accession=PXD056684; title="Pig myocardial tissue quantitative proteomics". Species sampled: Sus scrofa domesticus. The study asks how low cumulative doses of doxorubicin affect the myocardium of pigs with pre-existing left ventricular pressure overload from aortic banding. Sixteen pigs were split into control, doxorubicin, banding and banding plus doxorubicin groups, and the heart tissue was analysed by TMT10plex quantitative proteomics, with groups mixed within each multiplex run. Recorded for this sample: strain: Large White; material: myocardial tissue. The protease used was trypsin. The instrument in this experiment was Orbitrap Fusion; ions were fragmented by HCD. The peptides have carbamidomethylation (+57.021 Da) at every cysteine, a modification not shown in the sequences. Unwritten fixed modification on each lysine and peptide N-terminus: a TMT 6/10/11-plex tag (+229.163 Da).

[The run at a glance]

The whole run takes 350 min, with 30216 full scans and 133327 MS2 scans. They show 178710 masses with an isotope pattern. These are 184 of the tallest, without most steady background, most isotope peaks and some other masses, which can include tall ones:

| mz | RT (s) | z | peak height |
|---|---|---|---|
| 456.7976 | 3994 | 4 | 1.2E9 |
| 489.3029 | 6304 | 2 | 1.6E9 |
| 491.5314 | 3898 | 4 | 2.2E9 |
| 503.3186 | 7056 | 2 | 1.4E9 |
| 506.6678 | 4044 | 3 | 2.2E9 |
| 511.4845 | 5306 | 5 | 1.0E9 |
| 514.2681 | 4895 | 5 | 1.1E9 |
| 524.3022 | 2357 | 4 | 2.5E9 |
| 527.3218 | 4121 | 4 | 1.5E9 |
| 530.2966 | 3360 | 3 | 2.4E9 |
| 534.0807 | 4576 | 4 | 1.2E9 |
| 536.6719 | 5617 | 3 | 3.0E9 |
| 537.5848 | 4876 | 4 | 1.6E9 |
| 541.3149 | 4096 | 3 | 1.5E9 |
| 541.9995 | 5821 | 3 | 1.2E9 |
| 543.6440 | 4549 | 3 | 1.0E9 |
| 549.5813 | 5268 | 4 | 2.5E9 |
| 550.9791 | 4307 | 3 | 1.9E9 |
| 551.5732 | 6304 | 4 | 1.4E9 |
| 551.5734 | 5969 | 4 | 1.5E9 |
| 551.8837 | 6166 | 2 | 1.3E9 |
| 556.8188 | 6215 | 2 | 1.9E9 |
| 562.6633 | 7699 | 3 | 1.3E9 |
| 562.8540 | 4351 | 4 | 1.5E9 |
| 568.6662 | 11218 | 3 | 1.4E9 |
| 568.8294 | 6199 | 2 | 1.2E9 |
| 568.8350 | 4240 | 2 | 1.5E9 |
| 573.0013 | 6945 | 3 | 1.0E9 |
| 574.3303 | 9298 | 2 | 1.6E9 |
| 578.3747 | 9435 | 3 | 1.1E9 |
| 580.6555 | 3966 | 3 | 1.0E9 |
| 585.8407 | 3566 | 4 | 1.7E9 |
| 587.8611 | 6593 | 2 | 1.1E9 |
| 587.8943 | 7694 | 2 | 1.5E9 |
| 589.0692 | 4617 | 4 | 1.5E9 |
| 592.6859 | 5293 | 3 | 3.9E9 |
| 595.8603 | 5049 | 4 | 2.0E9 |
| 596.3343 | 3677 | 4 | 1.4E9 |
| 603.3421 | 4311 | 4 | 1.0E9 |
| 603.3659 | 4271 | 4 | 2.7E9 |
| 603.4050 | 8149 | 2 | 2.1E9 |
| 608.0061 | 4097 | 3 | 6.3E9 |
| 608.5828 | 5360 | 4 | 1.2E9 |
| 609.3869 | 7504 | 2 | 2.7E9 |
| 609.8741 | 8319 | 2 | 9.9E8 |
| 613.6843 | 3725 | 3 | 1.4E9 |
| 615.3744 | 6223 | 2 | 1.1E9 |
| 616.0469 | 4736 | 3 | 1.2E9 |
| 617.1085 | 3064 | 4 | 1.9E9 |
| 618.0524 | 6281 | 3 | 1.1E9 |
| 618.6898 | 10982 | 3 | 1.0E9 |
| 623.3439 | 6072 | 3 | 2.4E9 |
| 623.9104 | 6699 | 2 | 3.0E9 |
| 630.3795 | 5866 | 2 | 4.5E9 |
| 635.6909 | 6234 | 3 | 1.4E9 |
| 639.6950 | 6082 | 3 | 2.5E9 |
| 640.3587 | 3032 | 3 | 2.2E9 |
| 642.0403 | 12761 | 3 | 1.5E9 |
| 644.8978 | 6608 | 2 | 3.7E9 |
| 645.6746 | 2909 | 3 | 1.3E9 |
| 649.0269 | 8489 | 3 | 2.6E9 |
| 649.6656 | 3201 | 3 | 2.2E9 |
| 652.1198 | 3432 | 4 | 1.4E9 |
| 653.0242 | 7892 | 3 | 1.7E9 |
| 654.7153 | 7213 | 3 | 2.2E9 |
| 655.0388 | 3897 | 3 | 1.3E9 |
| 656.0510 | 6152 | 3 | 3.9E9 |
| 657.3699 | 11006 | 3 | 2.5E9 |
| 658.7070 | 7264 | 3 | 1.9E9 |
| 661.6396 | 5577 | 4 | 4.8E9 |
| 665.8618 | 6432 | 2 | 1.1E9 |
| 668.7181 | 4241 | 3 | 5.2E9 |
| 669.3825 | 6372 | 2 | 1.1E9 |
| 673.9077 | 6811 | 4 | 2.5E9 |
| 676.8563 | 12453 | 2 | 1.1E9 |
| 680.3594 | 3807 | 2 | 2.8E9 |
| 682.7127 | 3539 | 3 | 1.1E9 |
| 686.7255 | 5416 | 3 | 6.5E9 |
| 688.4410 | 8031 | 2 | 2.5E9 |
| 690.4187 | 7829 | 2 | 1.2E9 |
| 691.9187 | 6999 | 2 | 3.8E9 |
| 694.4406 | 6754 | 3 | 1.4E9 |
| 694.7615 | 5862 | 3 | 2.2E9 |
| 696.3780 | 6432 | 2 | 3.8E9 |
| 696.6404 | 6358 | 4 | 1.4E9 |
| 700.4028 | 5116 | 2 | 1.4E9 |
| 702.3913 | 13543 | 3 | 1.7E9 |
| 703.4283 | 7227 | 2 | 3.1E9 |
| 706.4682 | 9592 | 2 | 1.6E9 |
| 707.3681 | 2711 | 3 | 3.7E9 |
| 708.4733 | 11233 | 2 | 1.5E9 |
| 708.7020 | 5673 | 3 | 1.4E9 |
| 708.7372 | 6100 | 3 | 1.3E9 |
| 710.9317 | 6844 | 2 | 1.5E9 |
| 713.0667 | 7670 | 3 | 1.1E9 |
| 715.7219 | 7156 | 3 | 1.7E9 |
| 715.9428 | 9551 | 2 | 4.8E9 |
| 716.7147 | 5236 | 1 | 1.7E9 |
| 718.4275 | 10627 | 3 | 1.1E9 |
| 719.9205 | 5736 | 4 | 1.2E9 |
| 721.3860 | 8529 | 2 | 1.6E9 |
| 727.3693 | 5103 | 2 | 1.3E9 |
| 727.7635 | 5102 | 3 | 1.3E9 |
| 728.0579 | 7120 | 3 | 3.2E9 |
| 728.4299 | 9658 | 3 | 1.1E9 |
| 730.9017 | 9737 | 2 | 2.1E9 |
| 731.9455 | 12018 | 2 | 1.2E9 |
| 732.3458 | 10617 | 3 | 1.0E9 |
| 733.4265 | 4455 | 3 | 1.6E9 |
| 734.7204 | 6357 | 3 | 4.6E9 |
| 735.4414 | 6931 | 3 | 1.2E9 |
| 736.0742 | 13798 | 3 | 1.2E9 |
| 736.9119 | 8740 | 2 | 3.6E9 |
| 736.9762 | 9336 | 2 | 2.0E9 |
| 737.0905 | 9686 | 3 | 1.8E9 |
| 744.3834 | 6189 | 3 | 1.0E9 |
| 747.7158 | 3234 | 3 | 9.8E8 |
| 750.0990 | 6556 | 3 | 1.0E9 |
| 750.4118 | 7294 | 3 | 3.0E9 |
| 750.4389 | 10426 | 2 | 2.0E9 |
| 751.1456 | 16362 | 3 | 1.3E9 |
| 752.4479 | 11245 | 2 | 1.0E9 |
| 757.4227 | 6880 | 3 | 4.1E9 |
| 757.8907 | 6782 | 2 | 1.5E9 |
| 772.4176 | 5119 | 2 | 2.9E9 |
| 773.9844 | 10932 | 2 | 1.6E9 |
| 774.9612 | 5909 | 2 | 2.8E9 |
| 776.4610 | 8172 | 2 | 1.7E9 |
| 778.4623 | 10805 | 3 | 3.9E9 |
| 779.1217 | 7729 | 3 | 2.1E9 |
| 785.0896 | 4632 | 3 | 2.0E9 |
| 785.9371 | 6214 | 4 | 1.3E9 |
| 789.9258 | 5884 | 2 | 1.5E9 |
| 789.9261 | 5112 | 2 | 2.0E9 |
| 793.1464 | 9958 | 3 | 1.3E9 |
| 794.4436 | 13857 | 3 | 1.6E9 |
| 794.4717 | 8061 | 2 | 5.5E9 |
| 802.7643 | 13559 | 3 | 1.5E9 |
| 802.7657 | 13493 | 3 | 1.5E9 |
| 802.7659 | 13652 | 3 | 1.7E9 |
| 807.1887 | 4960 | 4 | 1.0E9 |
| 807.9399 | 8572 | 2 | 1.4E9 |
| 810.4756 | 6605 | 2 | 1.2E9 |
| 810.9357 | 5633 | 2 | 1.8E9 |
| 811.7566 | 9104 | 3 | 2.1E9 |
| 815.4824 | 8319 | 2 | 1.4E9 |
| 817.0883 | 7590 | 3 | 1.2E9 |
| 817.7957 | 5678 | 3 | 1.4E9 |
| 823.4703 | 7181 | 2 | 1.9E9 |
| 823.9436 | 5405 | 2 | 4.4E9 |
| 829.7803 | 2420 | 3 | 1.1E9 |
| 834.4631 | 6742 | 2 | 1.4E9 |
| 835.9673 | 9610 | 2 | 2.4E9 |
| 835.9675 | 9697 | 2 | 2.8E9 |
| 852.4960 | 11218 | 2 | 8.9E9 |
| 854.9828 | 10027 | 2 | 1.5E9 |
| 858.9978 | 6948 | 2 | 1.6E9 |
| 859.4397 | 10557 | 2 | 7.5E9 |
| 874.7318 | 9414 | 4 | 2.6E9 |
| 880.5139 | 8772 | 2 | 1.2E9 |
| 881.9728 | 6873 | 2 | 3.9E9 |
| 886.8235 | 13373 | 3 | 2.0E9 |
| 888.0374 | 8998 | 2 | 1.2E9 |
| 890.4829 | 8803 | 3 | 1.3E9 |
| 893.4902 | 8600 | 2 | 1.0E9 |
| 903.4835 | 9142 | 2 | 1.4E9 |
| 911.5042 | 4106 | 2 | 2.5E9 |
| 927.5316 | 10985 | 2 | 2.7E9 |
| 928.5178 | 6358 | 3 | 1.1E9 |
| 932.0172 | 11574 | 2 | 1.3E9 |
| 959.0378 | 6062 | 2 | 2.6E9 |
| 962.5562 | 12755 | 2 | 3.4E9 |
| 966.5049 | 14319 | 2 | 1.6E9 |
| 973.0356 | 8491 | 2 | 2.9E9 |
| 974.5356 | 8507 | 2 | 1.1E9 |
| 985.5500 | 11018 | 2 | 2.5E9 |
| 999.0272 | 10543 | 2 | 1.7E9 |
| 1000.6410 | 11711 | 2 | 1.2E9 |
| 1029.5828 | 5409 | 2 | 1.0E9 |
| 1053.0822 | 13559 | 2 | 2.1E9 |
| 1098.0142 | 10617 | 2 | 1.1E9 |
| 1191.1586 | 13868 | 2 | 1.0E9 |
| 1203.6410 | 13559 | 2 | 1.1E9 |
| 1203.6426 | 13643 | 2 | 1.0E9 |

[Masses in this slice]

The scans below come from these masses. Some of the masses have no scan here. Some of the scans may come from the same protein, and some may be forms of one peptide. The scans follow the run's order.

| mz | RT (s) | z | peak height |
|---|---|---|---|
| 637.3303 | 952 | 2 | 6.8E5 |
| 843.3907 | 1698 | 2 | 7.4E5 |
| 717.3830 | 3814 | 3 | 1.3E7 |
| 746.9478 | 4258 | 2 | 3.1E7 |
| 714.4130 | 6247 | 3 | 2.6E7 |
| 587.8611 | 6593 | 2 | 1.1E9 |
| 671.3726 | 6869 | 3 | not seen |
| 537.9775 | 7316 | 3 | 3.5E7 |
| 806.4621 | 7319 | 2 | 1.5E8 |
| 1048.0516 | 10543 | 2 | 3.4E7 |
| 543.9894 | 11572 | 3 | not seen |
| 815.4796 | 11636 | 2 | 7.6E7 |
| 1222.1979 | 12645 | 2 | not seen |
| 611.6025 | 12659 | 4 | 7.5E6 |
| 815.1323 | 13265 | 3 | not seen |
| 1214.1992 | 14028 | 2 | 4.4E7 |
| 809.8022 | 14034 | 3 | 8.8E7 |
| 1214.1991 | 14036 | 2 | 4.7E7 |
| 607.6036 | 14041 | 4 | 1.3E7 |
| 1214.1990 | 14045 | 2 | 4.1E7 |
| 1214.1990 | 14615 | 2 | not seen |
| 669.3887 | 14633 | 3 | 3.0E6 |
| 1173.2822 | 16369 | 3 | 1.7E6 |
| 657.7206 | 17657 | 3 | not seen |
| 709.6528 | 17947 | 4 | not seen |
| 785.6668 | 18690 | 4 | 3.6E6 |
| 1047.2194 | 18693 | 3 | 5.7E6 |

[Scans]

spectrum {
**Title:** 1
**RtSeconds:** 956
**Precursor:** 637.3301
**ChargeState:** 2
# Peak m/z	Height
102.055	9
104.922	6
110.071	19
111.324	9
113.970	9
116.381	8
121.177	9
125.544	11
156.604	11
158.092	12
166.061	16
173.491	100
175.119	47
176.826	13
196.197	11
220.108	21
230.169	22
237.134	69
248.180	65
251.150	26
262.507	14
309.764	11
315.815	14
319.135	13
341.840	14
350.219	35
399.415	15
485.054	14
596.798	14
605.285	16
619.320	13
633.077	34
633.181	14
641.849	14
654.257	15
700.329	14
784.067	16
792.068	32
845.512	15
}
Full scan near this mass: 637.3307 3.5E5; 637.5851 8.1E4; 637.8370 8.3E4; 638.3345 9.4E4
What it could be: unidentified

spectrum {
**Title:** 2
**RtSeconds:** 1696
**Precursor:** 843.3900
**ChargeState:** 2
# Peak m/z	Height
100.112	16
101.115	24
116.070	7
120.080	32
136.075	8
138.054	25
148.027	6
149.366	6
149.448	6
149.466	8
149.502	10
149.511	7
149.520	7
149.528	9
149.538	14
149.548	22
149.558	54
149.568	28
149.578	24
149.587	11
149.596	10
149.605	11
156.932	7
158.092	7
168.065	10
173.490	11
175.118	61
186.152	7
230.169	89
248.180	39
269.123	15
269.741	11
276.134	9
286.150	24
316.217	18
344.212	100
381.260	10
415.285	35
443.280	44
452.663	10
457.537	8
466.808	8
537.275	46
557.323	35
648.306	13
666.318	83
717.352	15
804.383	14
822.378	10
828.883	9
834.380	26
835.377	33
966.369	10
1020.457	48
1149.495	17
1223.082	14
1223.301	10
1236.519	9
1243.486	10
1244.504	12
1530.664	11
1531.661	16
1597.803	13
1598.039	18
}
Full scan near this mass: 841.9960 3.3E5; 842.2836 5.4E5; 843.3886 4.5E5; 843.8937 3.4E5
What it could be:
#1 NVNCSTDESFQR: 99%
From: hydroxymethylglutaryl-CoA lyase (HMGCL, I3LIL5)
Matched peaks:
120.08  imm F
158.09  y1-NH3+
175.12  y1+
230.17  intact tag
276.13  int FQ
286.15  y2-NH3+
316.22  a1+
344.21  b1+
415.29  a2+
443.28  b2+
537.28  y4+
557.32  b3+
648.31  y5-H2O+
666.32  y5+
717.35  b4+
804.38  b5+
834.38  precursor-H2O++
1020.46  b7+
1149.50  b8+
1236.52  b9+
1243.49  y10+

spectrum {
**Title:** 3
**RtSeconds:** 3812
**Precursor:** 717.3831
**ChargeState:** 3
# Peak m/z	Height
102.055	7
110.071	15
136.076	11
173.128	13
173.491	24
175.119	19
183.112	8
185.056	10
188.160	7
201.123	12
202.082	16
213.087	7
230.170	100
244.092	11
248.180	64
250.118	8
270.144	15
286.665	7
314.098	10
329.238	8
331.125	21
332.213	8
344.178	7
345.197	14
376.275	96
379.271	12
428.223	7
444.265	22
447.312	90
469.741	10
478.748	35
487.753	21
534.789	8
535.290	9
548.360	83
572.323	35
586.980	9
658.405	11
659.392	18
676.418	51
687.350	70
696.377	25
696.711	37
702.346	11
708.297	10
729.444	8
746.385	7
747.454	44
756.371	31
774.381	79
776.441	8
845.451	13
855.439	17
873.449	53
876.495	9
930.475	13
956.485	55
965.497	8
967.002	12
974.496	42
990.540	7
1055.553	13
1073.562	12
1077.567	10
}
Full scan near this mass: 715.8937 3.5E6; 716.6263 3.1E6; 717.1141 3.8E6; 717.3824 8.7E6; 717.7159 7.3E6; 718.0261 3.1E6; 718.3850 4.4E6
What it could be:
#1 DVQDSVTVSNEAQTAK: 99%
From: F-actin-capping protein subunit alpha-1 (CAPZA1, A0PFK5)
Matched peaks:
102.06  imm E
173.13  int VT-CO
183.11  int VT-H2O
201.12  int VT
202.08  int SN
230.17  intact tag
244.09  int QD
331.13  int QDS
345.20  b1+
376.28  y1+
444.27  b2+
447.31  y2+
548.36  y3+
572.32  b3+
658.41  y4-H2O+
659.39  y4-NH3+
676.42  y4+
687.35  b4+
729.44  y5-H2O+
746.39  a5+
747.45  y5+
756.37  b5-H2O+
774.38  b5+
845.45  a6+
855.44  b6-H2O+
873.45  b6+
876.50  y6+
956.49  b7-H2O+
974.50  b7+
990.54  y7+
1055.55  b8-H2O+
1073.56  b8+
1077.57  y8+

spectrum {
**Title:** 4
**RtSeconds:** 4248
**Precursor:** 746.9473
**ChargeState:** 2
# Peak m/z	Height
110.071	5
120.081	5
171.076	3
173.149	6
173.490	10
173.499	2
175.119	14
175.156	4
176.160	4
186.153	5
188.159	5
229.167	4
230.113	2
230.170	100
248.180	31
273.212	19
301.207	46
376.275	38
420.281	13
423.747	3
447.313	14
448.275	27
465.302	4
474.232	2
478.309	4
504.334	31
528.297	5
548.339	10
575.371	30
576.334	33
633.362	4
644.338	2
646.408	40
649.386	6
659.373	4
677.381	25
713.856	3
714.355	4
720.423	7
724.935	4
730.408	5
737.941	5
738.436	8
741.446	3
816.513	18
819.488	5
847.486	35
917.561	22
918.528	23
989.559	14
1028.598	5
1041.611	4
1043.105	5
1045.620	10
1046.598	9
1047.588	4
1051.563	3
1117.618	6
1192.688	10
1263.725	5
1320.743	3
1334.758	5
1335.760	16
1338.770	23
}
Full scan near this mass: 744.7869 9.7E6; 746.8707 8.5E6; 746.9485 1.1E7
What it could be:
#1 AFQTAVAAGAK: 99%
From: hydroxymethylglutaryl-CoA lyase (HMGCL, I3LIL5)
Matched peaks:
120.08  imm F
230.11  int QT
230.17  intact tag
273.21  a1+
301.21  b1+
376.28  y1+
420.28  a2+
447.31  y2+
448.28  b2+
504.33  y3+
548.34  a3+
575.37  y4+
576.33  b3+
646.41  y5+
649.39  a4+
659.37  b4-H2O+
677.38  b4+
730.41  b5-H2O+
737.94  precursor-H2O++
738.44  precursor-NH3++
816.51  y7+
819.49  a6+
847.49  b6+
917.56  y8+
918.53  b7+
989.56  b8+
1028.60  y9-NH3+
1045.62  y9+
1117.62  b10+
1192.69  y10+

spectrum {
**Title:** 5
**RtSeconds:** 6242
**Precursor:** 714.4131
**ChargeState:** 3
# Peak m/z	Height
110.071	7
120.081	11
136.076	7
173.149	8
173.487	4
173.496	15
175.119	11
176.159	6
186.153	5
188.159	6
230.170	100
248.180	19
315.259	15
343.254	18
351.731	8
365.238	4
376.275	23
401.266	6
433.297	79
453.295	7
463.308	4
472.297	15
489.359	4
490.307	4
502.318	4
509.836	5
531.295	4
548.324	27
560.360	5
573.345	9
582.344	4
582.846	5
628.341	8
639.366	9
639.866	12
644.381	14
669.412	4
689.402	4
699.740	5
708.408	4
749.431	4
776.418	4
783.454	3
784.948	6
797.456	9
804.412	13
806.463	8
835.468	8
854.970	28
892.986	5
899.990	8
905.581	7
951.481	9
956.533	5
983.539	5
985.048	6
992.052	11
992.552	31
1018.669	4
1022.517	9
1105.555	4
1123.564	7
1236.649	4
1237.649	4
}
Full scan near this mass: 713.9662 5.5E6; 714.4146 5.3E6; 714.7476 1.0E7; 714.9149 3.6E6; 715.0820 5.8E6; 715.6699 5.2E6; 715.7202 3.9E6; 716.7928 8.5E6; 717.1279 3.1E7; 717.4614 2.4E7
What it could be:
#1 IETACFATIKDGK: 99%
From: Isocitrate dehydrogenase [NAD] subunit alpha, mitochondrial (IDH3A, P56471)
Matched peaks:
120.08  imm F
230.17  intact tag
315.26  a1+
343.25  b1+
376.28  y1+
433.30  y2+
453.30  y4++
472.30  b2+
509.84  y5++
531.30  y3-NH3+
548.32  y3+
560.36  y6++
573.35  b3+
644.38  b4+
669.41  y8++
708.41  precursor-H2O+++
749.43  y9++
776.42  a5+
784.95  y10++
797.46  b10++
804.41  b5+
835.47  y11++
854.97  b11++
899.99  y12++
905.58  y4+
951.48  b6+
1018.67  y5+
1022.52  b7+
1105.56  b8-H2O+
1123.56  b8+
1236.65  b9+
1237.65  b9+ isotope

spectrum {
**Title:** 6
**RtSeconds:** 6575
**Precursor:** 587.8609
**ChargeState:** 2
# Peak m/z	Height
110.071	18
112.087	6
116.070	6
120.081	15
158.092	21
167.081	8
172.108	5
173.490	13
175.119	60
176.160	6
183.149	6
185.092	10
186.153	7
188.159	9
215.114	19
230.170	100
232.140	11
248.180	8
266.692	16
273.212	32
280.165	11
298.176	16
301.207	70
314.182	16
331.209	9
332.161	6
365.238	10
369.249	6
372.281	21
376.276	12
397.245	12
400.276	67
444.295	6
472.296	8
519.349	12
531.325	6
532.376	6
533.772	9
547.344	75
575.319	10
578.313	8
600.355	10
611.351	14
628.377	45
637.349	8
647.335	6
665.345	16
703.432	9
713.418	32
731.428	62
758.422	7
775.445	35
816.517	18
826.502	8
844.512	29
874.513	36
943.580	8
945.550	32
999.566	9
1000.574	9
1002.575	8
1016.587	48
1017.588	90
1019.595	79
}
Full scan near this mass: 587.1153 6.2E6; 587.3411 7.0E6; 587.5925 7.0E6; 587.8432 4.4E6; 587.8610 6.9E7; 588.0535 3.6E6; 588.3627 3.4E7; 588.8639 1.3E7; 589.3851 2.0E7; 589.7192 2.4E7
What it could be: no peptide assigned

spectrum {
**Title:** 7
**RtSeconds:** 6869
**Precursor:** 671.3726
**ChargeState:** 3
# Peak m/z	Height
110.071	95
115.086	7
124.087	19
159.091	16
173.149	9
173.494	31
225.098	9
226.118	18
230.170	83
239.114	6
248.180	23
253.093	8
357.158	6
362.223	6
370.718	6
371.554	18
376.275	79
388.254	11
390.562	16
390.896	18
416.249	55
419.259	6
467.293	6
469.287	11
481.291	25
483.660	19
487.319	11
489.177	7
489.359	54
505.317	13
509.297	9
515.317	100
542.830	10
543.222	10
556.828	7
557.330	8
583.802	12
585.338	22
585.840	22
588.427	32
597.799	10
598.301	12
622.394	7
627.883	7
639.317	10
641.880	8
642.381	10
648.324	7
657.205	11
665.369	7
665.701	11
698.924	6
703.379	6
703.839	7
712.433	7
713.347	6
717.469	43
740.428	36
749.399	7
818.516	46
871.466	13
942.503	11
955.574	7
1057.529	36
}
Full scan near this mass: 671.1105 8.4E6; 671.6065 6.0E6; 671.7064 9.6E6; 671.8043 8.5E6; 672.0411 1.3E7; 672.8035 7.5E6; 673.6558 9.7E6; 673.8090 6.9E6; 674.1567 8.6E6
What it could be:
#1 WVPQMADHTEVLK: 99%
From: hydroxymethylglutaryl-CoA lyase (HMGCL, I3LIL5)
Matched peaks:
110.07  imm H
159.09  imm W
225.10  int DH-CO
226.12  int PQ
230.17  intact tag
239.11  int HT
253.09  int DH
357.16  int PQM
376.28  y1+
388.25  a1+
416.25  b1+
469.29  y6-H2O++
487.32  a2+
489.36  y2+
515.32  b2+
543.22  int PQMAD
588.43  y3+
597.80  b8++
598.30  b8++ isotope
639.32  b9-H2O++
648.32  b9++
665.37  precursor-H2O+++
665.70  precursor-NH3+++
703.84  b10-H2O++
712.43  a4+
717.47  y4+
740.43  b4+
749.40  y11++
818.52  y5+
871.47  b5+
942.50  b6+
955.57  y6+
1057.53  b7+

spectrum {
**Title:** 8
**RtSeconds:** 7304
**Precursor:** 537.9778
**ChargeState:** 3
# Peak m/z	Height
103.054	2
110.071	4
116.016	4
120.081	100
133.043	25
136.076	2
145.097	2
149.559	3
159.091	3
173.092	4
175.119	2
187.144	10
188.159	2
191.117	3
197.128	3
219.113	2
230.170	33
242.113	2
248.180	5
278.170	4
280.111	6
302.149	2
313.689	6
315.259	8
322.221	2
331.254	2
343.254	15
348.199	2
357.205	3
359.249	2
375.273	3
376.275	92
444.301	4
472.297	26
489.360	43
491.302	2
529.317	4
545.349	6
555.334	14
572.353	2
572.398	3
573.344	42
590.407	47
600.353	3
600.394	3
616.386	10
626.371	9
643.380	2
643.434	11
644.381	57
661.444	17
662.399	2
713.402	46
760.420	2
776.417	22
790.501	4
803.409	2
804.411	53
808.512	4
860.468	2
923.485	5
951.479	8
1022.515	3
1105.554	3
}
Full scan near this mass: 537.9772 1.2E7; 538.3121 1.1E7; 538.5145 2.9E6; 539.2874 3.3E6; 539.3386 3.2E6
Compared with scan 5, this peptide measures about 529.31 Da lighter. Recurring here: that scan's b1+, b2+, b3+, b4+, b5+, b6+, b7+ and y1+. Moved by the same mass: that scan's y5+ to 489.36 (y2+ here).
What it could be:
#1 IETACFATIK: 99%
From: Isocitrate dehydrogenase [NAD] subunit alpha, mitochondrial (IDH3A, P56471)
Matched peaks:
120.08  imm F
133.04  imm C(cam)
145.10  int TA-CO
173.09  int TA
191.12  int FA-CO
219.11  int FA
230.17  intact tag
315.26  a1+
322.22  y4-H2O++
343.25  b1+
359.25  y1-NH3+
376.28  y1+
444.30  a2+
472.30  b2+
489.36  y2+
545.35  a3+
555.33  b3-H2O+
572.40  y3-H2O+
573.34  b3+
590.41  y3+
616.39  a4+
626.37  b4-H2O+
643.43  y4-H2O+
644.38  b4+
661.44  y4+
776.42  a5+
790.50  y5-H2O+
804.41  b5+
808.51  y5+
923.49  a6+
951.48  b6+
1022.52  b7+
1105.55  b8-H2O+

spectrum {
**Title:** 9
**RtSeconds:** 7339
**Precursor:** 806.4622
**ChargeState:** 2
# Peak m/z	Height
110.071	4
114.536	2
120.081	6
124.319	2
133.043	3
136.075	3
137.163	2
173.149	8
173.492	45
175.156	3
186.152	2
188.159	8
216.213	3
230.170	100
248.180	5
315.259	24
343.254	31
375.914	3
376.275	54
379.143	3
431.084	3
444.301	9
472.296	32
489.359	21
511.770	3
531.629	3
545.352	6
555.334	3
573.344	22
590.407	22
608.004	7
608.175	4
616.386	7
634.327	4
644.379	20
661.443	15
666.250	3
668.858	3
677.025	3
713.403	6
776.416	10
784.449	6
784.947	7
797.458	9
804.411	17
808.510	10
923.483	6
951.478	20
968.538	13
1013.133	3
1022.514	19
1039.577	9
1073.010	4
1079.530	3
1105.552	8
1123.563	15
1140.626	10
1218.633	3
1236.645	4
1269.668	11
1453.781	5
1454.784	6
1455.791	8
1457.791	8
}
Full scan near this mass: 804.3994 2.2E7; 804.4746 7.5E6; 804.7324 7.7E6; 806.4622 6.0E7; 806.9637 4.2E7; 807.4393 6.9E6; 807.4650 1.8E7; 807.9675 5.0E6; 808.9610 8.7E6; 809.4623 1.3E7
Same neutral mass as scan 8, in a different charge state. Recurring here: scan 8's b5+, b6+, b7+, y1+, y2+, y3+, y4+ and y5+.
What it could be:
#1 IETACFATIK: 99%
From: Isocitrate dehydrogenase [NAD] subunit alpha, mitochondrial (IDH3A, P56471)
Matched peaks:
120.08  imm F
133.04  imm C(cam)
230.17  intact tag
315.26  a1+
343.25  b1+
376.28  y1+
379.14  int ACF
444.30  a2+
472.30  b2+
489.36  y2+
545.35  a3+
555.33  b3-H2O+
573.34  b3+
590.41  y3+
616.39  a4+
644.38  b4+
661.44  y4+
776.42  a5+
797.46  precursor-H2O++
804.41  b5+
808.51  y5+
923.48  a6+
951.48  b6+
968.54  y6+
1022.51  b7+
1039.58  y7+
1105.55  b8-H2O+
1123.56  b8+
1140.63  y8+
1218.63  b9-H2O+
1236.65  b9+
1269.67  y9+

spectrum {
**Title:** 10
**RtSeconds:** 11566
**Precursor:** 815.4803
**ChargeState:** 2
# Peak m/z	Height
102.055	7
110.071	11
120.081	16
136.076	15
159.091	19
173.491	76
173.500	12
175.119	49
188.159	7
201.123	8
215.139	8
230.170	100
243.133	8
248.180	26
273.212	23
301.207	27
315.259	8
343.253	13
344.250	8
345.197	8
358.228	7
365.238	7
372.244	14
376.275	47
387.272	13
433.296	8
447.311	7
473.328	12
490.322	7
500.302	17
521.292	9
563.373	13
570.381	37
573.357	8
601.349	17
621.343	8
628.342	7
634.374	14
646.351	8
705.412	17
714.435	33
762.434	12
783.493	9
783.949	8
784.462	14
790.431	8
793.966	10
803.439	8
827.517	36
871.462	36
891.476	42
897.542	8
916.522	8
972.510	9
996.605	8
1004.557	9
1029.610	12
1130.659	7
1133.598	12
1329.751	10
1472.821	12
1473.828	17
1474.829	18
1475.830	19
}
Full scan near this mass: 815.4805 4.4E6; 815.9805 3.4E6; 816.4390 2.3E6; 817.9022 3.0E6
What it could be:
#1 AAQTLLWTELVR: 99%
From: NADH dehydrogenase [ubiquinone] iron-sulfur protein 8, mitochondrial (NDUFS8, A0A4X1SVK9)
Matched peaks:
102.06  imm E
159.09  imm W
175.12  y1+
230.17  intact tag
273.21  a1+
301.21  b1+
344.25  a2+
372.24  b2+
387.27  y3+
500.30  b3+
573.36  a4+
601.35  b4+
621.34  y10-NH3++
714.44  b5+
803.44  y6+
827.52  b6+
916.52  y7+
1029.61  y8+
1130.66  y9+
1329.75  y11+

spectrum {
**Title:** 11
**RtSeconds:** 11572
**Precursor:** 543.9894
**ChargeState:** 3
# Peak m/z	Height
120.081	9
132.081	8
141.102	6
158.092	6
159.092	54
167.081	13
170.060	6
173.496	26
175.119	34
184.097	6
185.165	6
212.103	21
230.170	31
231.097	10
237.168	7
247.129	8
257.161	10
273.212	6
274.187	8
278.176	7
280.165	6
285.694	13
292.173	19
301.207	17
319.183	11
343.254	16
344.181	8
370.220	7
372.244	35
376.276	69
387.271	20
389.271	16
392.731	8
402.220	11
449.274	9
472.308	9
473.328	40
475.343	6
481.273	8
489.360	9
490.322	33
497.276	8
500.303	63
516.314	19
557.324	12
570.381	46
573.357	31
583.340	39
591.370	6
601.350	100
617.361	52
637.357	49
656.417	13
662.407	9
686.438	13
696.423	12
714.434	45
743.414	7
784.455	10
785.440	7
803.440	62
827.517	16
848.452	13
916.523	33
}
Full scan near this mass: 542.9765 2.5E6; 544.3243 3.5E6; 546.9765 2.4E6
The same neutral mass as scan 10, at another charge and at about the same time. The peaks in common include scan 10's b3+, b4+, b5+, b6+, y1+, y3+, y6+ and y7+.
What it could be:
#1 AAQTLLWTELVR: 99%
From: NADH dehydrogenase [ubiquinone] iron-sulfur protein 8, mitochondrial (NDUFS8, A0A4X1SVK9)
Matched peaks:
158.09  y1-NH3+
159.09  imm W
175.12  y1+
230.17  intact tag
231.10  int TE
257.16  y2-NH3+
273.21  a1+
274.19  y2+
301.21  b1+
344.18  int TEL
372.24  b2+
387.27  y3+
402.22  y6++
472.31  a3+
500.30  b3+
516.31  y4+
557.32  y9-NH3++
573.36  a4+
583.34  b4-H2O+
601.35  b4+
617.36  y5+
686.44  a5+
696.42  b5-H2O+
714.43  b5+
803.44  y6+
827.52  b6+
916.52  y7+

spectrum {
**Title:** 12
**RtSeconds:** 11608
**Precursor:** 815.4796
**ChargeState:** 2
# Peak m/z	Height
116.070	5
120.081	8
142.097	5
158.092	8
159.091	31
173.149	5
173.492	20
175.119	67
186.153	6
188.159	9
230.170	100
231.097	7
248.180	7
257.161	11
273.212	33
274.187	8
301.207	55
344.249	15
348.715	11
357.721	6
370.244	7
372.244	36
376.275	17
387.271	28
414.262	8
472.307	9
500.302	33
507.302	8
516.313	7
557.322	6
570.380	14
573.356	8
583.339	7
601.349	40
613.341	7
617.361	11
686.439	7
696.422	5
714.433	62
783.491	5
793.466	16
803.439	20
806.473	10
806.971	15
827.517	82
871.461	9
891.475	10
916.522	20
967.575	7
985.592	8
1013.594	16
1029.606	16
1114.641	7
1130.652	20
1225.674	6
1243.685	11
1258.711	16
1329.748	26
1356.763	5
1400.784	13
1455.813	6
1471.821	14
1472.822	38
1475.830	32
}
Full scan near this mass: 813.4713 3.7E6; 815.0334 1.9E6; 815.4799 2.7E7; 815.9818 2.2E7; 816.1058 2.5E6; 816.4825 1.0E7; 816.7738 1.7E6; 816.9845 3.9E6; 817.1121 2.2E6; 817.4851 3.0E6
The same precursor as scan 10. The peaks in common include scan 10's b6+, y1+, y3+, y6+, y7+, y8+, y9+ and y11+.
What it could be:
#1 AAQTLLWTELVR: 99%
From: NADH dehydrogenase [ubiquinone] iron-sulfur protein 8, mitochondrial (NDUFS8, A0A4X1SVK9)
Matched peaks:
158.09  y1-NH3+
159.09  imm W
175.12  y1+
230.17  intact tag
231.10  int TE
257.16  y2-NH3+
273.21  a1+
274.19  y2+
301.21  b1+
344.25  a2+
370.24  y3-NH3+
372.24  b2+
387.27  y3+
472.31  a3+
500.30  b3+
516.31  y4+
557.32  y9-NH3++
573.36  a4+
583.34  b4-H2O+
601.35  b4+
617.36  y5+
686.44  a5+
696.42  b5-H2O+
714.43  b5+
803.44  y6+
806.47  precursor-H2O++
806.97  precursor-NH3++
827.52  b6+
916.52  y7+
1013.59  b7+
1029.61  y8+
1114.64  b8+
1130.65  y9+
1225.67  b9-H2O+
1243.69  b9+
1258.71  y10+
1329.75  y11+
1356.76  b10+

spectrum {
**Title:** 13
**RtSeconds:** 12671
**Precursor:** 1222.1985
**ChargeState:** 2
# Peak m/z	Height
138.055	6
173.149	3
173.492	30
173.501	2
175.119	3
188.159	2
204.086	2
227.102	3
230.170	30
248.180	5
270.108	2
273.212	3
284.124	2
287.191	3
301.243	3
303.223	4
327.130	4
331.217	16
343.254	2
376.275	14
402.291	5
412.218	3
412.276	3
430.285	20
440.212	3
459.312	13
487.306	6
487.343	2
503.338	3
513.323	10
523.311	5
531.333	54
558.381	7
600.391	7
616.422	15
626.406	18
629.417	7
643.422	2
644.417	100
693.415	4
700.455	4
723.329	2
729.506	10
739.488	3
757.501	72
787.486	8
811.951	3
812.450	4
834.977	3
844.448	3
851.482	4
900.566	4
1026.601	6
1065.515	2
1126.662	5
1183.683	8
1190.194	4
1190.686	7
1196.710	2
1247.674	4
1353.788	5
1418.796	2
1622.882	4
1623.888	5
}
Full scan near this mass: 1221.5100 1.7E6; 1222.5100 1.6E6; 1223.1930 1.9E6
What it could be:
#1 TVTLIPGDGIGPEISAAVM(+15.99)K: 99%
From: Isocitrate dehydrogenase [NAD] subunit alpha, mitochondrial (IDH3A, P56471)
Matched peaks:
227.10  int PE
230.17  intact tag
270.11  int PGD
284.12  int GPE
303.22  a1+
327.13  int PGDG
331.22  b1+
376.28  y1+
402.29  a2+
412.28  b2-H2O+
430.29  b2+
440.21  int PGDGI
459.31  y2-CH4SO+
503.34  a3+
513.32  b3-H2O+
523.31  y2+
531.33  b3+
558.38  y3-CH4SO+
616.42  a4+
626.41  b4-H2O+
629.42  y4-CH4SO+
644.42  b4+
693.42  y4+
700.46  y5-CH4SO+
729.51  a5+
739.49  b5-H2O+
757.50  b5+
787.49  y6-CH4SO+
851.48  y6+
900.57  y7-CH4SO+
1026.60  b8+
1126.66  y9-CH4SO+
1183.68  y10-CH4SO+
1190.19  precursor-CH4SO++
1190.69  precursor-CH4SO++ isotope
1196.71  b10+
1247.67  y10+
1353.79  y12-CH4SO+
1622.88  y15-CH4SO+
1623.89  y15-CH4SO+ isotope

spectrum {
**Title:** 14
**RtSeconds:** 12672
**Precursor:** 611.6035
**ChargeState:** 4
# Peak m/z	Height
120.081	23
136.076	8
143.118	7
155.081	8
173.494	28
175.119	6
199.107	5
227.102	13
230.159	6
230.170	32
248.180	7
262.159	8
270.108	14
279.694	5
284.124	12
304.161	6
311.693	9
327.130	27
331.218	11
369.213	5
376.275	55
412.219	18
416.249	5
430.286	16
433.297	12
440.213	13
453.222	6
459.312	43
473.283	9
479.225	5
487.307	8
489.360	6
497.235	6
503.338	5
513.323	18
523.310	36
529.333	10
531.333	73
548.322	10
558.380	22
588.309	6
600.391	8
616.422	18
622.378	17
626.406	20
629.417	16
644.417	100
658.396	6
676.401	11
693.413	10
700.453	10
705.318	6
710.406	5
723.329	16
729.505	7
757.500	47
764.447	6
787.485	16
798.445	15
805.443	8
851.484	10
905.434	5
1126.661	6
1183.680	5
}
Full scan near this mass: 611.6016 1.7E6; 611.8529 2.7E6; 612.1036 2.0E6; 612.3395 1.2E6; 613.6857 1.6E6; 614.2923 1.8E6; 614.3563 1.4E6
Same neutral mass as scan 13, in a different charge state and at about the same time. Shared peaks include scan 13's b2+, b3+, b4+, b5+, y1+, y2+, y4+ and y6+.
What it could be:
#1 TVTLIPGDGIGPEISAAVM(+15.99)K: 99%
From: Isocitrate dehydrogenase [NAD] subunit alpha, mitochondrial (IDH3A, P56471)
Matched peaks:
155.08  int PG
199.11  int PE-CO
227.10  int PE
230.16  y2-CH4SO++
230.17  intact tag
262.16  y2++
270.11  int PGD
279.69  y3-CH4SO++
284.12  int GPE
311.69  y3++
327.13  int PGDG
331.22  b1+
376.28  y1+
430.29  b2+
440.21  int PGDGI
459.31  y2-CH4SO+
497.24  int PGDGIG
503.34  a3+
513.32  b3-H2O+
523.31  y2+
531.33  b3+
558.38  y3-CH4SO+
616.42  a4+
622.38  y3+
626.41  b4-H2O+
629.42  y4-CH4SO+
644.42  b4+
693.41  y4+
700.45  y5-CH4SO+
729.51  a5+
757.50  b5+
764.45  y5+
787.49  y6-CH4SO+
851.48  y6+
1126.66  y9-CH4SO+
1183.68  y10-CH4SO+
Probably co-isolated: WLFETQPLDAINR, charge 3, m/z 611.33; its peaks: y1+ 175.12, y4+ 473.28, b2+ 529.33, y5+ 588.31, b3+ 676.40, y7+ 798.45, b4+ 805.44

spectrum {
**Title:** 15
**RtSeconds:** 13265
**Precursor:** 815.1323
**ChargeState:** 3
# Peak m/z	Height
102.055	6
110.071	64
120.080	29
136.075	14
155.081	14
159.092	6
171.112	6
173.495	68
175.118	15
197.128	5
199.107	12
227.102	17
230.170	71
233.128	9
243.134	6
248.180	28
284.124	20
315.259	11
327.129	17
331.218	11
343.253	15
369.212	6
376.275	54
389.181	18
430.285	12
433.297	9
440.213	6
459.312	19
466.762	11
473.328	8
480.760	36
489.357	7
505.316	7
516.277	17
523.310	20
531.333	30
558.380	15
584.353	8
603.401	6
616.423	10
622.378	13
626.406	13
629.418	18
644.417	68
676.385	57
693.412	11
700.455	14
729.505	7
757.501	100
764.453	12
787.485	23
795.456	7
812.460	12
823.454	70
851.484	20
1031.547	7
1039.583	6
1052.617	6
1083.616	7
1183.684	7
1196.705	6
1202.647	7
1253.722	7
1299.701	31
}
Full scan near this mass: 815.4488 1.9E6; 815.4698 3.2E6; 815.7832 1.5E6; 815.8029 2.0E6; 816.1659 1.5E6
The same neutral mass as scan 13, at another charge, but 10 min later. Recurring here: scan 13's b3+, b4+, b5+, b10+, y1+, y2+, y4+ and y6+.
What it could be:
#1 TVTLIPGDGIGPEISAAVM(+15.99)K: 99%
From: Isocitrate dehydrogenase [NAD] subunit alpha, mitochondrial (IDH3A, P56471)
Matched peaks:
102.06  imm E
230.17  intact tag
284.12  int GPE
327.13  int PGDG
331.22  b1+
376.28  y1+
389.18  int AAVM(+15.99)
430.29  b2+
440.21  int PGDGI
459.31  y2-CH4SO+
523.31  y2+
531.33  b3+
558.38  y3-CH4SO+
616.42  a4+
622.38  y3+
626.41  b4-H2O+
629.42  y4-CH4SO+
644.42  b4+
676.39  y4-NH3+
693.41  y4+
700.46  y5-CH4SO+
729.51  a5+
757.50  b5+
764.45  y5+
787.49  y6-CH4SO+
851.48  y6+
1083.62  b9+
1183.68  y10-CH4SO+
1196.71  b10+
1253.72  b11+
Probably co-isolated: AFLDFHALPYQVVEVNPVR, charge 3, m/z 815.11; its peaks: y1+ 175.12, y5+ 584.35, y7+ 812.46, b5+ 823.45, b7+ 1031.55, y9+ 1039.58, y10+ 1202.65, y11+ 1299.70

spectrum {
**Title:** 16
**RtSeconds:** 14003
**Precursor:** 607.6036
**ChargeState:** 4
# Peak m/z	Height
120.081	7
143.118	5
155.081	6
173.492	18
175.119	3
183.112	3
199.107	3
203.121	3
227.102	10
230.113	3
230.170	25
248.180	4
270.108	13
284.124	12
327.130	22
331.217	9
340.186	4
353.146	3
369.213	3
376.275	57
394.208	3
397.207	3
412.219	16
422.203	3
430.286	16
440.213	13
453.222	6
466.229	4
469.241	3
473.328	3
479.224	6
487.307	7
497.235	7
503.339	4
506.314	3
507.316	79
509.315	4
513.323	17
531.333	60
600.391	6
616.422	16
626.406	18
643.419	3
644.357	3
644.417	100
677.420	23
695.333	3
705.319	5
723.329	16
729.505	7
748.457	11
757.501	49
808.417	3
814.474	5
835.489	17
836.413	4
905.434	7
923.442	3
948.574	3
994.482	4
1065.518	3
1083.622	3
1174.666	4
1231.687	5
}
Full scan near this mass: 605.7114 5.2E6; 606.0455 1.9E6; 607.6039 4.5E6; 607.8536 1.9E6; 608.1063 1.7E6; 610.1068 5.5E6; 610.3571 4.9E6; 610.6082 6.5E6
Compared with scan 15, the neutral mass is about 15.99 Da lighter. Shared peaks include that scan's b1+, b2+, b3+, b4+, b5+, b9+ and y1+. Shifted by that mass: that scan's y2+ to 507.32, y4+ to 677.42, y5+ to 748.46, y6+ to 835.49.
What it could be:
#1 TVTLIPGDGIGPEISAAVMK: 99%
From: Isocitrate dehydrogenase [NAD] subunit alpha, mitochondrial (IDH3A, P56471)
Matched peaks:
155.08  int PG
199.11  int PE-CO
227.10  int PE
230.11  int SAA
230.17  intact tag
270.11  int PGD
284.12  int GPE
327.13  int PGDG
331.22  b1+
340.19  int PEI
376.28  y1+
397.21  int IGPE
430.29  b2+
440.21  int PGDGI
497.24  int PGDGIG
503.34  a3+
507.32  y2+
513.32  b3-H2O+
531.33  b3+
616.42  a4+
626.41  b4-H2O+
644.42  b4+
677.42  y4+
729.51  a5+
748.46  y5+
757.50  b5+
835.49  y6+
948.57  y7+
1083.62  b9+
1174.67  y9+
1231.69  y10+

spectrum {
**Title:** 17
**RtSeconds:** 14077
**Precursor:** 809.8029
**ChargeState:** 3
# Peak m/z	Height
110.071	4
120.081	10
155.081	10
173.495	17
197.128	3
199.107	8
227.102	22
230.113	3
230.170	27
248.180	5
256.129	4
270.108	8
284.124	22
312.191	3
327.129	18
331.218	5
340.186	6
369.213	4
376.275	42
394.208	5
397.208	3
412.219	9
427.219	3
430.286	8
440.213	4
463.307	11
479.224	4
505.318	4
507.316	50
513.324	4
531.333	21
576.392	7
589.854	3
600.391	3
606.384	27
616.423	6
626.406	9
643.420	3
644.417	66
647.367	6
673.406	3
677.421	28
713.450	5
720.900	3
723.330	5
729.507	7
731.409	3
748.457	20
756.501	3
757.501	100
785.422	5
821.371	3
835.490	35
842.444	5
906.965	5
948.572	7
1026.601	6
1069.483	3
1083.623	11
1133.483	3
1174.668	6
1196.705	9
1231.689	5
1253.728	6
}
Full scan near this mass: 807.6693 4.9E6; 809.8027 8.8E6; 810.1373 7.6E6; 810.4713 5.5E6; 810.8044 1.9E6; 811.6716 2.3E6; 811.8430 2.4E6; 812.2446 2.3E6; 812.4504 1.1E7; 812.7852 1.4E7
The same neutral mass as scan 16, in a different charge state. Recurring here: scan 16's y1+, y2+, y4+, y5+, y6+, y7+, y9+ and y10+.
What it could be:
#1 TVTLIPGDGIGPEISAAVMK: 99%
From: Isocitrate dehydrogenase [NAD] subunit alpha, mitochondrial (IDH3A, P56471)
Matched peaks:
155.08  int PG
199.11  int PE-CO
227.10  int PE
230.11  int SAA
230.17  intact tag
270.11  int PGD
284.12  int GPE
327.13  int PGDG
331.22  b1+
340.19  int PEI
376.28  y1+
397.21  int IGPE
427.22  int PEIS
430.29  b2+
440.21  int PGDGI
507.32  y2+
513.32  b3-H2O+
531.33  b3+
606.38  y3+
616.42  a4+
626.41  b4-H2O+
644.42  b4+
677.42  y4+
729.51  a5+
748.46  y5+
757.50  b5+
835.49  y6+
948.57  y7+
1026.60  b8+
1083.62  b9+
1174.67  y9+
1196.71  b10+
1231.69  y10+
1253.73  b11+

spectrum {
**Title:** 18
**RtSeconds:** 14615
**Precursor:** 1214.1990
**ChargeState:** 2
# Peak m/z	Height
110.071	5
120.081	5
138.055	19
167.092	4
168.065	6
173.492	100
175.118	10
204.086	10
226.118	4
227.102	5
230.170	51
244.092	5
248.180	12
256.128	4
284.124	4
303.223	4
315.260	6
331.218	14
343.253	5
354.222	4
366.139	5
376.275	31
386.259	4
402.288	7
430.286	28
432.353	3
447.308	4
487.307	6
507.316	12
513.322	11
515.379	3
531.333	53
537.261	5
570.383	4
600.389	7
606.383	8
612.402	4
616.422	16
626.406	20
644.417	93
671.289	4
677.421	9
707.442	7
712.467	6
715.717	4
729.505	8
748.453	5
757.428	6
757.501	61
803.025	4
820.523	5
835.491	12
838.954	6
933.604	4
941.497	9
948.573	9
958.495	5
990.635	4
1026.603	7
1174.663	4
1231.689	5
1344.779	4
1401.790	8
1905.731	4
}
The same neutral mass as scan 16, in a different charge state, but 10 min later. The peaks in common include that scan's y1+, y2+, y4+, y5+, y6+, y7+, y9+ and y10+.
What it could be:
#1 TVTLIPGDGIGPEISAAVMK: 99%
From: Isocitrate dehydrogenase [NAD] subunit alpha, mitochondrial (IDH3A, P56471)
Matched peaks:
227.10  int PE
230.17  intact tag
284.12  int GPE
303.22  a1+
331.22  b1+
376.28  y1+
402.29  a2+
430.29  b2+
507.32  y2+
513.32  b3-H2O+
531.33  b3+
606.38  y3+
616.42  a4+
626.41  b4-H2O+
644.42  b4+
677.42  y4+
729.51  a5+
748.45  y5+
757.50  b5+
835.49  y6+
948.57  y7+
1026.60  b8+
1174.66  y9+
1231.69  y10+
1344.78  y11+
1401.79  y12+

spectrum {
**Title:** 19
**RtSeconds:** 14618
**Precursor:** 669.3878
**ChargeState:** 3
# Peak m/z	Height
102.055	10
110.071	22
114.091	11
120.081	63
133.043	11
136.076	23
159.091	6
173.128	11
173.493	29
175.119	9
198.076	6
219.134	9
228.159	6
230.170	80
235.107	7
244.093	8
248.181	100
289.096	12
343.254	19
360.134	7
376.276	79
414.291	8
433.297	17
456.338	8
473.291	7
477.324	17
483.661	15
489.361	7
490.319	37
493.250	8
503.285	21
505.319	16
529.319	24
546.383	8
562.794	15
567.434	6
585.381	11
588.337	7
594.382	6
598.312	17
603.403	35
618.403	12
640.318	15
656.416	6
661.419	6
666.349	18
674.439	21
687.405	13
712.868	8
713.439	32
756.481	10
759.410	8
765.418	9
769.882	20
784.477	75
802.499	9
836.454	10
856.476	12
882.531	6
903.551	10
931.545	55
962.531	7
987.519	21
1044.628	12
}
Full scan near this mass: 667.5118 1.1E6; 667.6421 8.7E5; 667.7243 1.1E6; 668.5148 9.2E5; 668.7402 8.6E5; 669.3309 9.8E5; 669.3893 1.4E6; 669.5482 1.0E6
What it could be:
#1 LLEAGAFICQALNK: 99%
From: hydroxymethylglutaryl-CoA lyase (HMGCL, I3LIL5)
Matched peaks:
102.06  imm E
120.08  imm F
133.04  imm C(cam)
230.17  intact tag
343.25  b1+
360.13  int CQA
376.28  y1+
456.34  b2+
473.29  y2-NH3+
490.32  y2+
585.38  b3+
603.40  y3+
656.42  b4+
674.44  y4+
713.44  b5+
756.48  a6+
784.48  b6+
802.50  y5+
903.55  a7+
931.55  b7+
962.53  y6+
1044.63  b8+

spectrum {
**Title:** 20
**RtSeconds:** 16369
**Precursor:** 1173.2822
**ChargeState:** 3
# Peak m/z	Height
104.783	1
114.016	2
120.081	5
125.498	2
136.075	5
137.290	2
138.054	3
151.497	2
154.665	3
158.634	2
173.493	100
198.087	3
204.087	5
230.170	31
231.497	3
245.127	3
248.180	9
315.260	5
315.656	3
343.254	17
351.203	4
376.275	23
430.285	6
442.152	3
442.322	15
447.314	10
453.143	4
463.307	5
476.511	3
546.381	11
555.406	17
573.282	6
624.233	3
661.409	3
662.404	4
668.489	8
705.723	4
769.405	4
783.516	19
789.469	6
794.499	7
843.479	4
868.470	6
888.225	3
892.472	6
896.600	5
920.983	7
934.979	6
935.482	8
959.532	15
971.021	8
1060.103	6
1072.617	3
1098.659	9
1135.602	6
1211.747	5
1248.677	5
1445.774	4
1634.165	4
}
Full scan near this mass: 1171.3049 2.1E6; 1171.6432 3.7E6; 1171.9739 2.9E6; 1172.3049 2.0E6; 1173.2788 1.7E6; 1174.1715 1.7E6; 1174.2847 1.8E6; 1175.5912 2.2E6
What it could be: unassigned
Seems to contain ions of: LVLLDLSDISCVQDVAK, charge 2, m/z 1173.67; its peaks: y1+ 376.28, b2+ 442.32, y2+ 447.31, y3+ 546.38, b3+ 555.41, y4+ 661.41, b4+ 668.49, b5+ 783.52, y5+ 789.47, b6+ 896.60, b8+ 1098.66, y8+ 1135.60, b9+ 1211.75, y9+ 1248.68

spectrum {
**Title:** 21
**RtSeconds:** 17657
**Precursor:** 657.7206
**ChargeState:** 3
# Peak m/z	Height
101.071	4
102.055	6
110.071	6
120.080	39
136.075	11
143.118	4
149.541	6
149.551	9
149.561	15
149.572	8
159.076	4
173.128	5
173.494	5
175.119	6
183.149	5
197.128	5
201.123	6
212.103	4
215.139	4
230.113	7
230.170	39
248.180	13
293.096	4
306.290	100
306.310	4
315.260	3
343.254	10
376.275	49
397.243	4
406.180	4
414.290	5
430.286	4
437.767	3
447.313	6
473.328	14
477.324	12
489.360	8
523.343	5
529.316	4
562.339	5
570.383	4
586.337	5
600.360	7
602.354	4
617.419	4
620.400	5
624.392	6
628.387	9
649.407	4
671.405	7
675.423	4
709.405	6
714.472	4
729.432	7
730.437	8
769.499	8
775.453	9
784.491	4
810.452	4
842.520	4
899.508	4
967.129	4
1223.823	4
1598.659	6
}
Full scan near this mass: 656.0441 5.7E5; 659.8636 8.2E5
What it could be:
#1 EVAVFVAASELFTK via the M+2 peak: 75%
#2 none of these: 25%
From: hydroxymethylglutaryl-CoA lyase (HMGCL, I3LIL5), if the peptide is right
Matched peaks:
102.06  imm E
120.08  imm F
212.10  int AAS-H2O
230.11  int AAS
230.17  intact tag
376.28  y1+
430.29  a2+
477.32  y2+
529.32  b3+
624.39  y3+
628.39  b4+
775.45  b5+

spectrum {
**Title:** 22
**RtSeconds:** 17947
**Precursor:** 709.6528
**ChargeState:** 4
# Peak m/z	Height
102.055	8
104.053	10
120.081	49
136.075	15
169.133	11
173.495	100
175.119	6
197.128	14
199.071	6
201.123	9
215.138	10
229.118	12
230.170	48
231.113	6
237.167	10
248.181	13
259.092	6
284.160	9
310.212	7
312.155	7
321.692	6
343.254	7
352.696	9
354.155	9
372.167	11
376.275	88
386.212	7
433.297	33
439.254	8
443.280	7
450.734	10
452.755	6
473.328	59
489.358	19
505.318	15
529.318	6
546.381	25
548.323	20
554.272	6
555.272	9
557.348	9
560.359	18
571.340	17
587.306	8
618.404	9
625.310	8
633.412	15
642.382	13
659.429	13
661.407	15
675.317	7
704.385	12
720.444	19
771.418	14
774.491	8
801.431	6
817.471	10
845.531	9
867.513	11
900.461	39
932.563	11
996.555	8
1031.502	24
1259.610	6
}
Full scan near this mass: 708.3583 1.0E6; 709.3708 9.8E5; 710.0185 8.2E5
What it could be:
#1 LVDM(+15.99)LSETGLPVIEVTSFVSPK: 90%
From: hydroxymethylglutaryl-CoA lyase (HMGCL, I3LIL5)
Matched peaks:
102.06  imm E
104.05  imm M
120.08  imm F
230.17  intact tag
237.17  y2++
284.16  int VSP
310.21  int LPV
343.25  b1+
376.28  y1+
439.25  int PVIE
473.33  y2+
557.35  b3+
560.36  y3+
659.43  y4+
704.39  b4+
817.47  b5+
Probably co-isolated: NVQAEEMVEFSSGLK, charge 3, m/z 709.38; its peaks: b2+ 443.28, y2+ 489.36, y3+ 546.38, b3+ 571.34, y4+ 633.41, y5+ 720.44, b5+ 771.42, y6+ 867.51, b6+ 900.46, y7+ 996.56, b7+ 1031.50, b9+ 1259.61

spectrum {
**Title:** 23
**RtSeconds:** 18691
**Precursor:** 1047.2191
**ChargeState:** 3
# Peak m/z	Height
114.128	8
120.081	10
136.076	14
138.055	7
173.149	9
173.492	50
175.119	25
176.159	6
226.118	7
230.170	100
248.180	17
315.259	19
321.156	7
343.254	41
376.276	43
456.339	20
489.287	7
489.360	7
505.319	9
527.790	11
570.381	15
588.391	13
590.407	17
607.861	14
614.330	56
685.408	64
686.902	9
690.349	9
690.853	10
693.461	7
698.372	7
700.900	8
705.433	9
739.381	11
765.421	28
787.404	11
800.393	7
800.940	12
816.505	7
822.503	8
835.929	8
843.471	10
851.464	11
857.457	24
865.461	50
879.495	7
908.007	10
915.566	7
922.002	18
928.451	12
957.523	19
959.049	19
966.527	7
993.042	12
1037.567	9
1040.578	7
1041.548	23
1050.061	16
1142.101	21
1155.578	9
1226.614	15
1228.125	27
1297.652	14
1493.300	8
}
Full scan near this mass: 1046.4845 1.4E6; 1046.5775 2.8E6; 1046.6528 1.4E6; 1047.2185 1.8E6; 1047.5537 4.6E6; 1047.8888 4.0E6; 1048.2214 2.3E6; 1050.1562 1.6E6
What it could be:
#1 LLNN(+0.98)GDKWEAEIAANIQADYLYR: 99%
From: NADH dehydrogenase [ubiquinone] iron-sulfur protein 8, mitochondrial (NDUFS8, A0A4X1SVK9)
Matched peaks:
136.08  imm Y
175.12  y1+
230.17  intact tag
315.26  a1+
321.16  y2-NH3+
343.25  b1+
456.34  b2+
570.38  b3+
607.86  b7++
614.33  y4+
685.41  b4+
700.90  b8++
765.42  b9++
800.39  y6+
800.94  b10++
857.46  b6+
865.46  b11++
922.00  b12++
928.45  y7+
957.52  b13++
993.04  b14++
1050.06  b15++
1142.10  y17++
1155.58  y9+
1226.61  y10+
1228.13  y19++
1297.65  y11+

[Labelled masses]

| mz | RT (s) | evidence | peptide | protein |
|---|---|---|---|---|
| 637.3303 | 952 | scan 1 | not assigned | - |
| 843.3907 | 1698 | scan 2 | NVNCSTDESFQR | HMGCL |
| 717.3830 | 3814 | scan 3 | DVQDSVTVSNEAQTAK | CAPZA1 |
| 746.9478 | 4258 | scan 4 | AFQTAVAAGAK | HMGCL |
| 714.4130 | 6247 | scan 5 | IETACFATIKDGK | IDH3A |
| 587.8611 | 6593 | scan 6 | not assigned | - |
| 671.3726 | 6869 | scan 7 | WVPQMADHTEVLK | HMGCL |
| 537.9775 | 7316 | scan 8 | IETACFATIK | IDH3A |
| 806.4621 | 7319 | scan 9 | IETACFATIK | IDH3A |
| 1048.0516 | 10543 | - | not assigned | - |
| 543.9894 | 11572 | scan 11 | AAQTLLWTELVR | NDUFS8 |
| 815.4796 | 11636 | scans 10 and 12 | AAQTLLWTELVR | NDUFS8 |
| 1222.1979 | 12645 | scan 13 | TVTLIPGDGIGPEISAAVM(+15.99)K | IDH3A |
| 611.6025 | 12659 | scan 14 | TVTLIPGDGIGPEISAAVM(+15.99)K | IDH3A |
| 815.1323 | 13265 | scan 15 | TVTLIPGDGIGPEISAAVM(+15.99)K | IDH3A |
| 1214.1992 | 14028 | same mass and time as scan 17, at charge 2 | TVTLIPGDGIGPEISAAVMK | IDH3A |
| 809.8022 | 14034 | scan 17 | TVTLIPGDGIGPEISAAVMK | IDH3A |
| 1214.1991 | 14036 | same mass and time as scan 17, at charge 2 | TVTLIPGDGIGPEISAAVMK | IDH3A |
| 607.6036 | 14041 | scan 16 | TVTLIPGDGIGPEISAAVMK | IDH3A |
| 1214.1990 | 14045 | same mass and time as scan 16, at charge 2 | TVTLIPGDGIGPEISAAVMK | IDH3A |
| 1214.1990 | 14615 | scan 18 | TVTLIPGDGIGPEISAAVMK | IDH3A |
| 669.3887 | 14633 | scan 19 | LLEAGAFICQALNK | HMGCL |
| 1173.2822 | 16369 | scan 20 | not assigned | - |
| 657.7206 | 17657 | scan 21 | EVAVFVAASELFTK via the M+2 peak (uncertain) | HMGCL, if the peptide is right |
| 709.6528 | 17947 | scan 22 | LVDM(+15.99)LSETGLPVIEVTSFVSPK | HMGCL |
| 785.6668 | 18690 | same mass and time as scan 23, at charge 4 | LLNN(+0.98)GDKWEAEIAANIQADYLYR | NDUFS8 |
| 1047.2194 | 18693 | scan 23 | LLNN(+0.98)GDKWEAEIAANIQADYLYR | NDUFS8 |

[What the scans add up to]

- Scans 2, 4, 7, 19 and 22: 5 peptides of hydroxymethylglutaryl-CoA lyase (HMGCL, I3LIL5). These scans cover residues 107-141, 160-170, 186-197 and 347-360 of its 373 residues. Scan 21 may belong here too.
- Scans 5, 8, 9, 13, 14, 15, 16, 17 and 18: 3 peptides of Isocitrate dehydrogenase [NAD] subunit alpha, mitochondrial (IDH3A, P56471). These scans cover residues 33-52 and 327-339 of its 366 residues.
- Scans 10, 11, 12 and 23: 2 peptides of NADH dehydrogenase [ubiquinone] iron-sulfur protein 8, mitochondrial (NDUFS8, A0A4X1SVK9). These scans cover residues 84-95 and 217-239 of its 239 residues.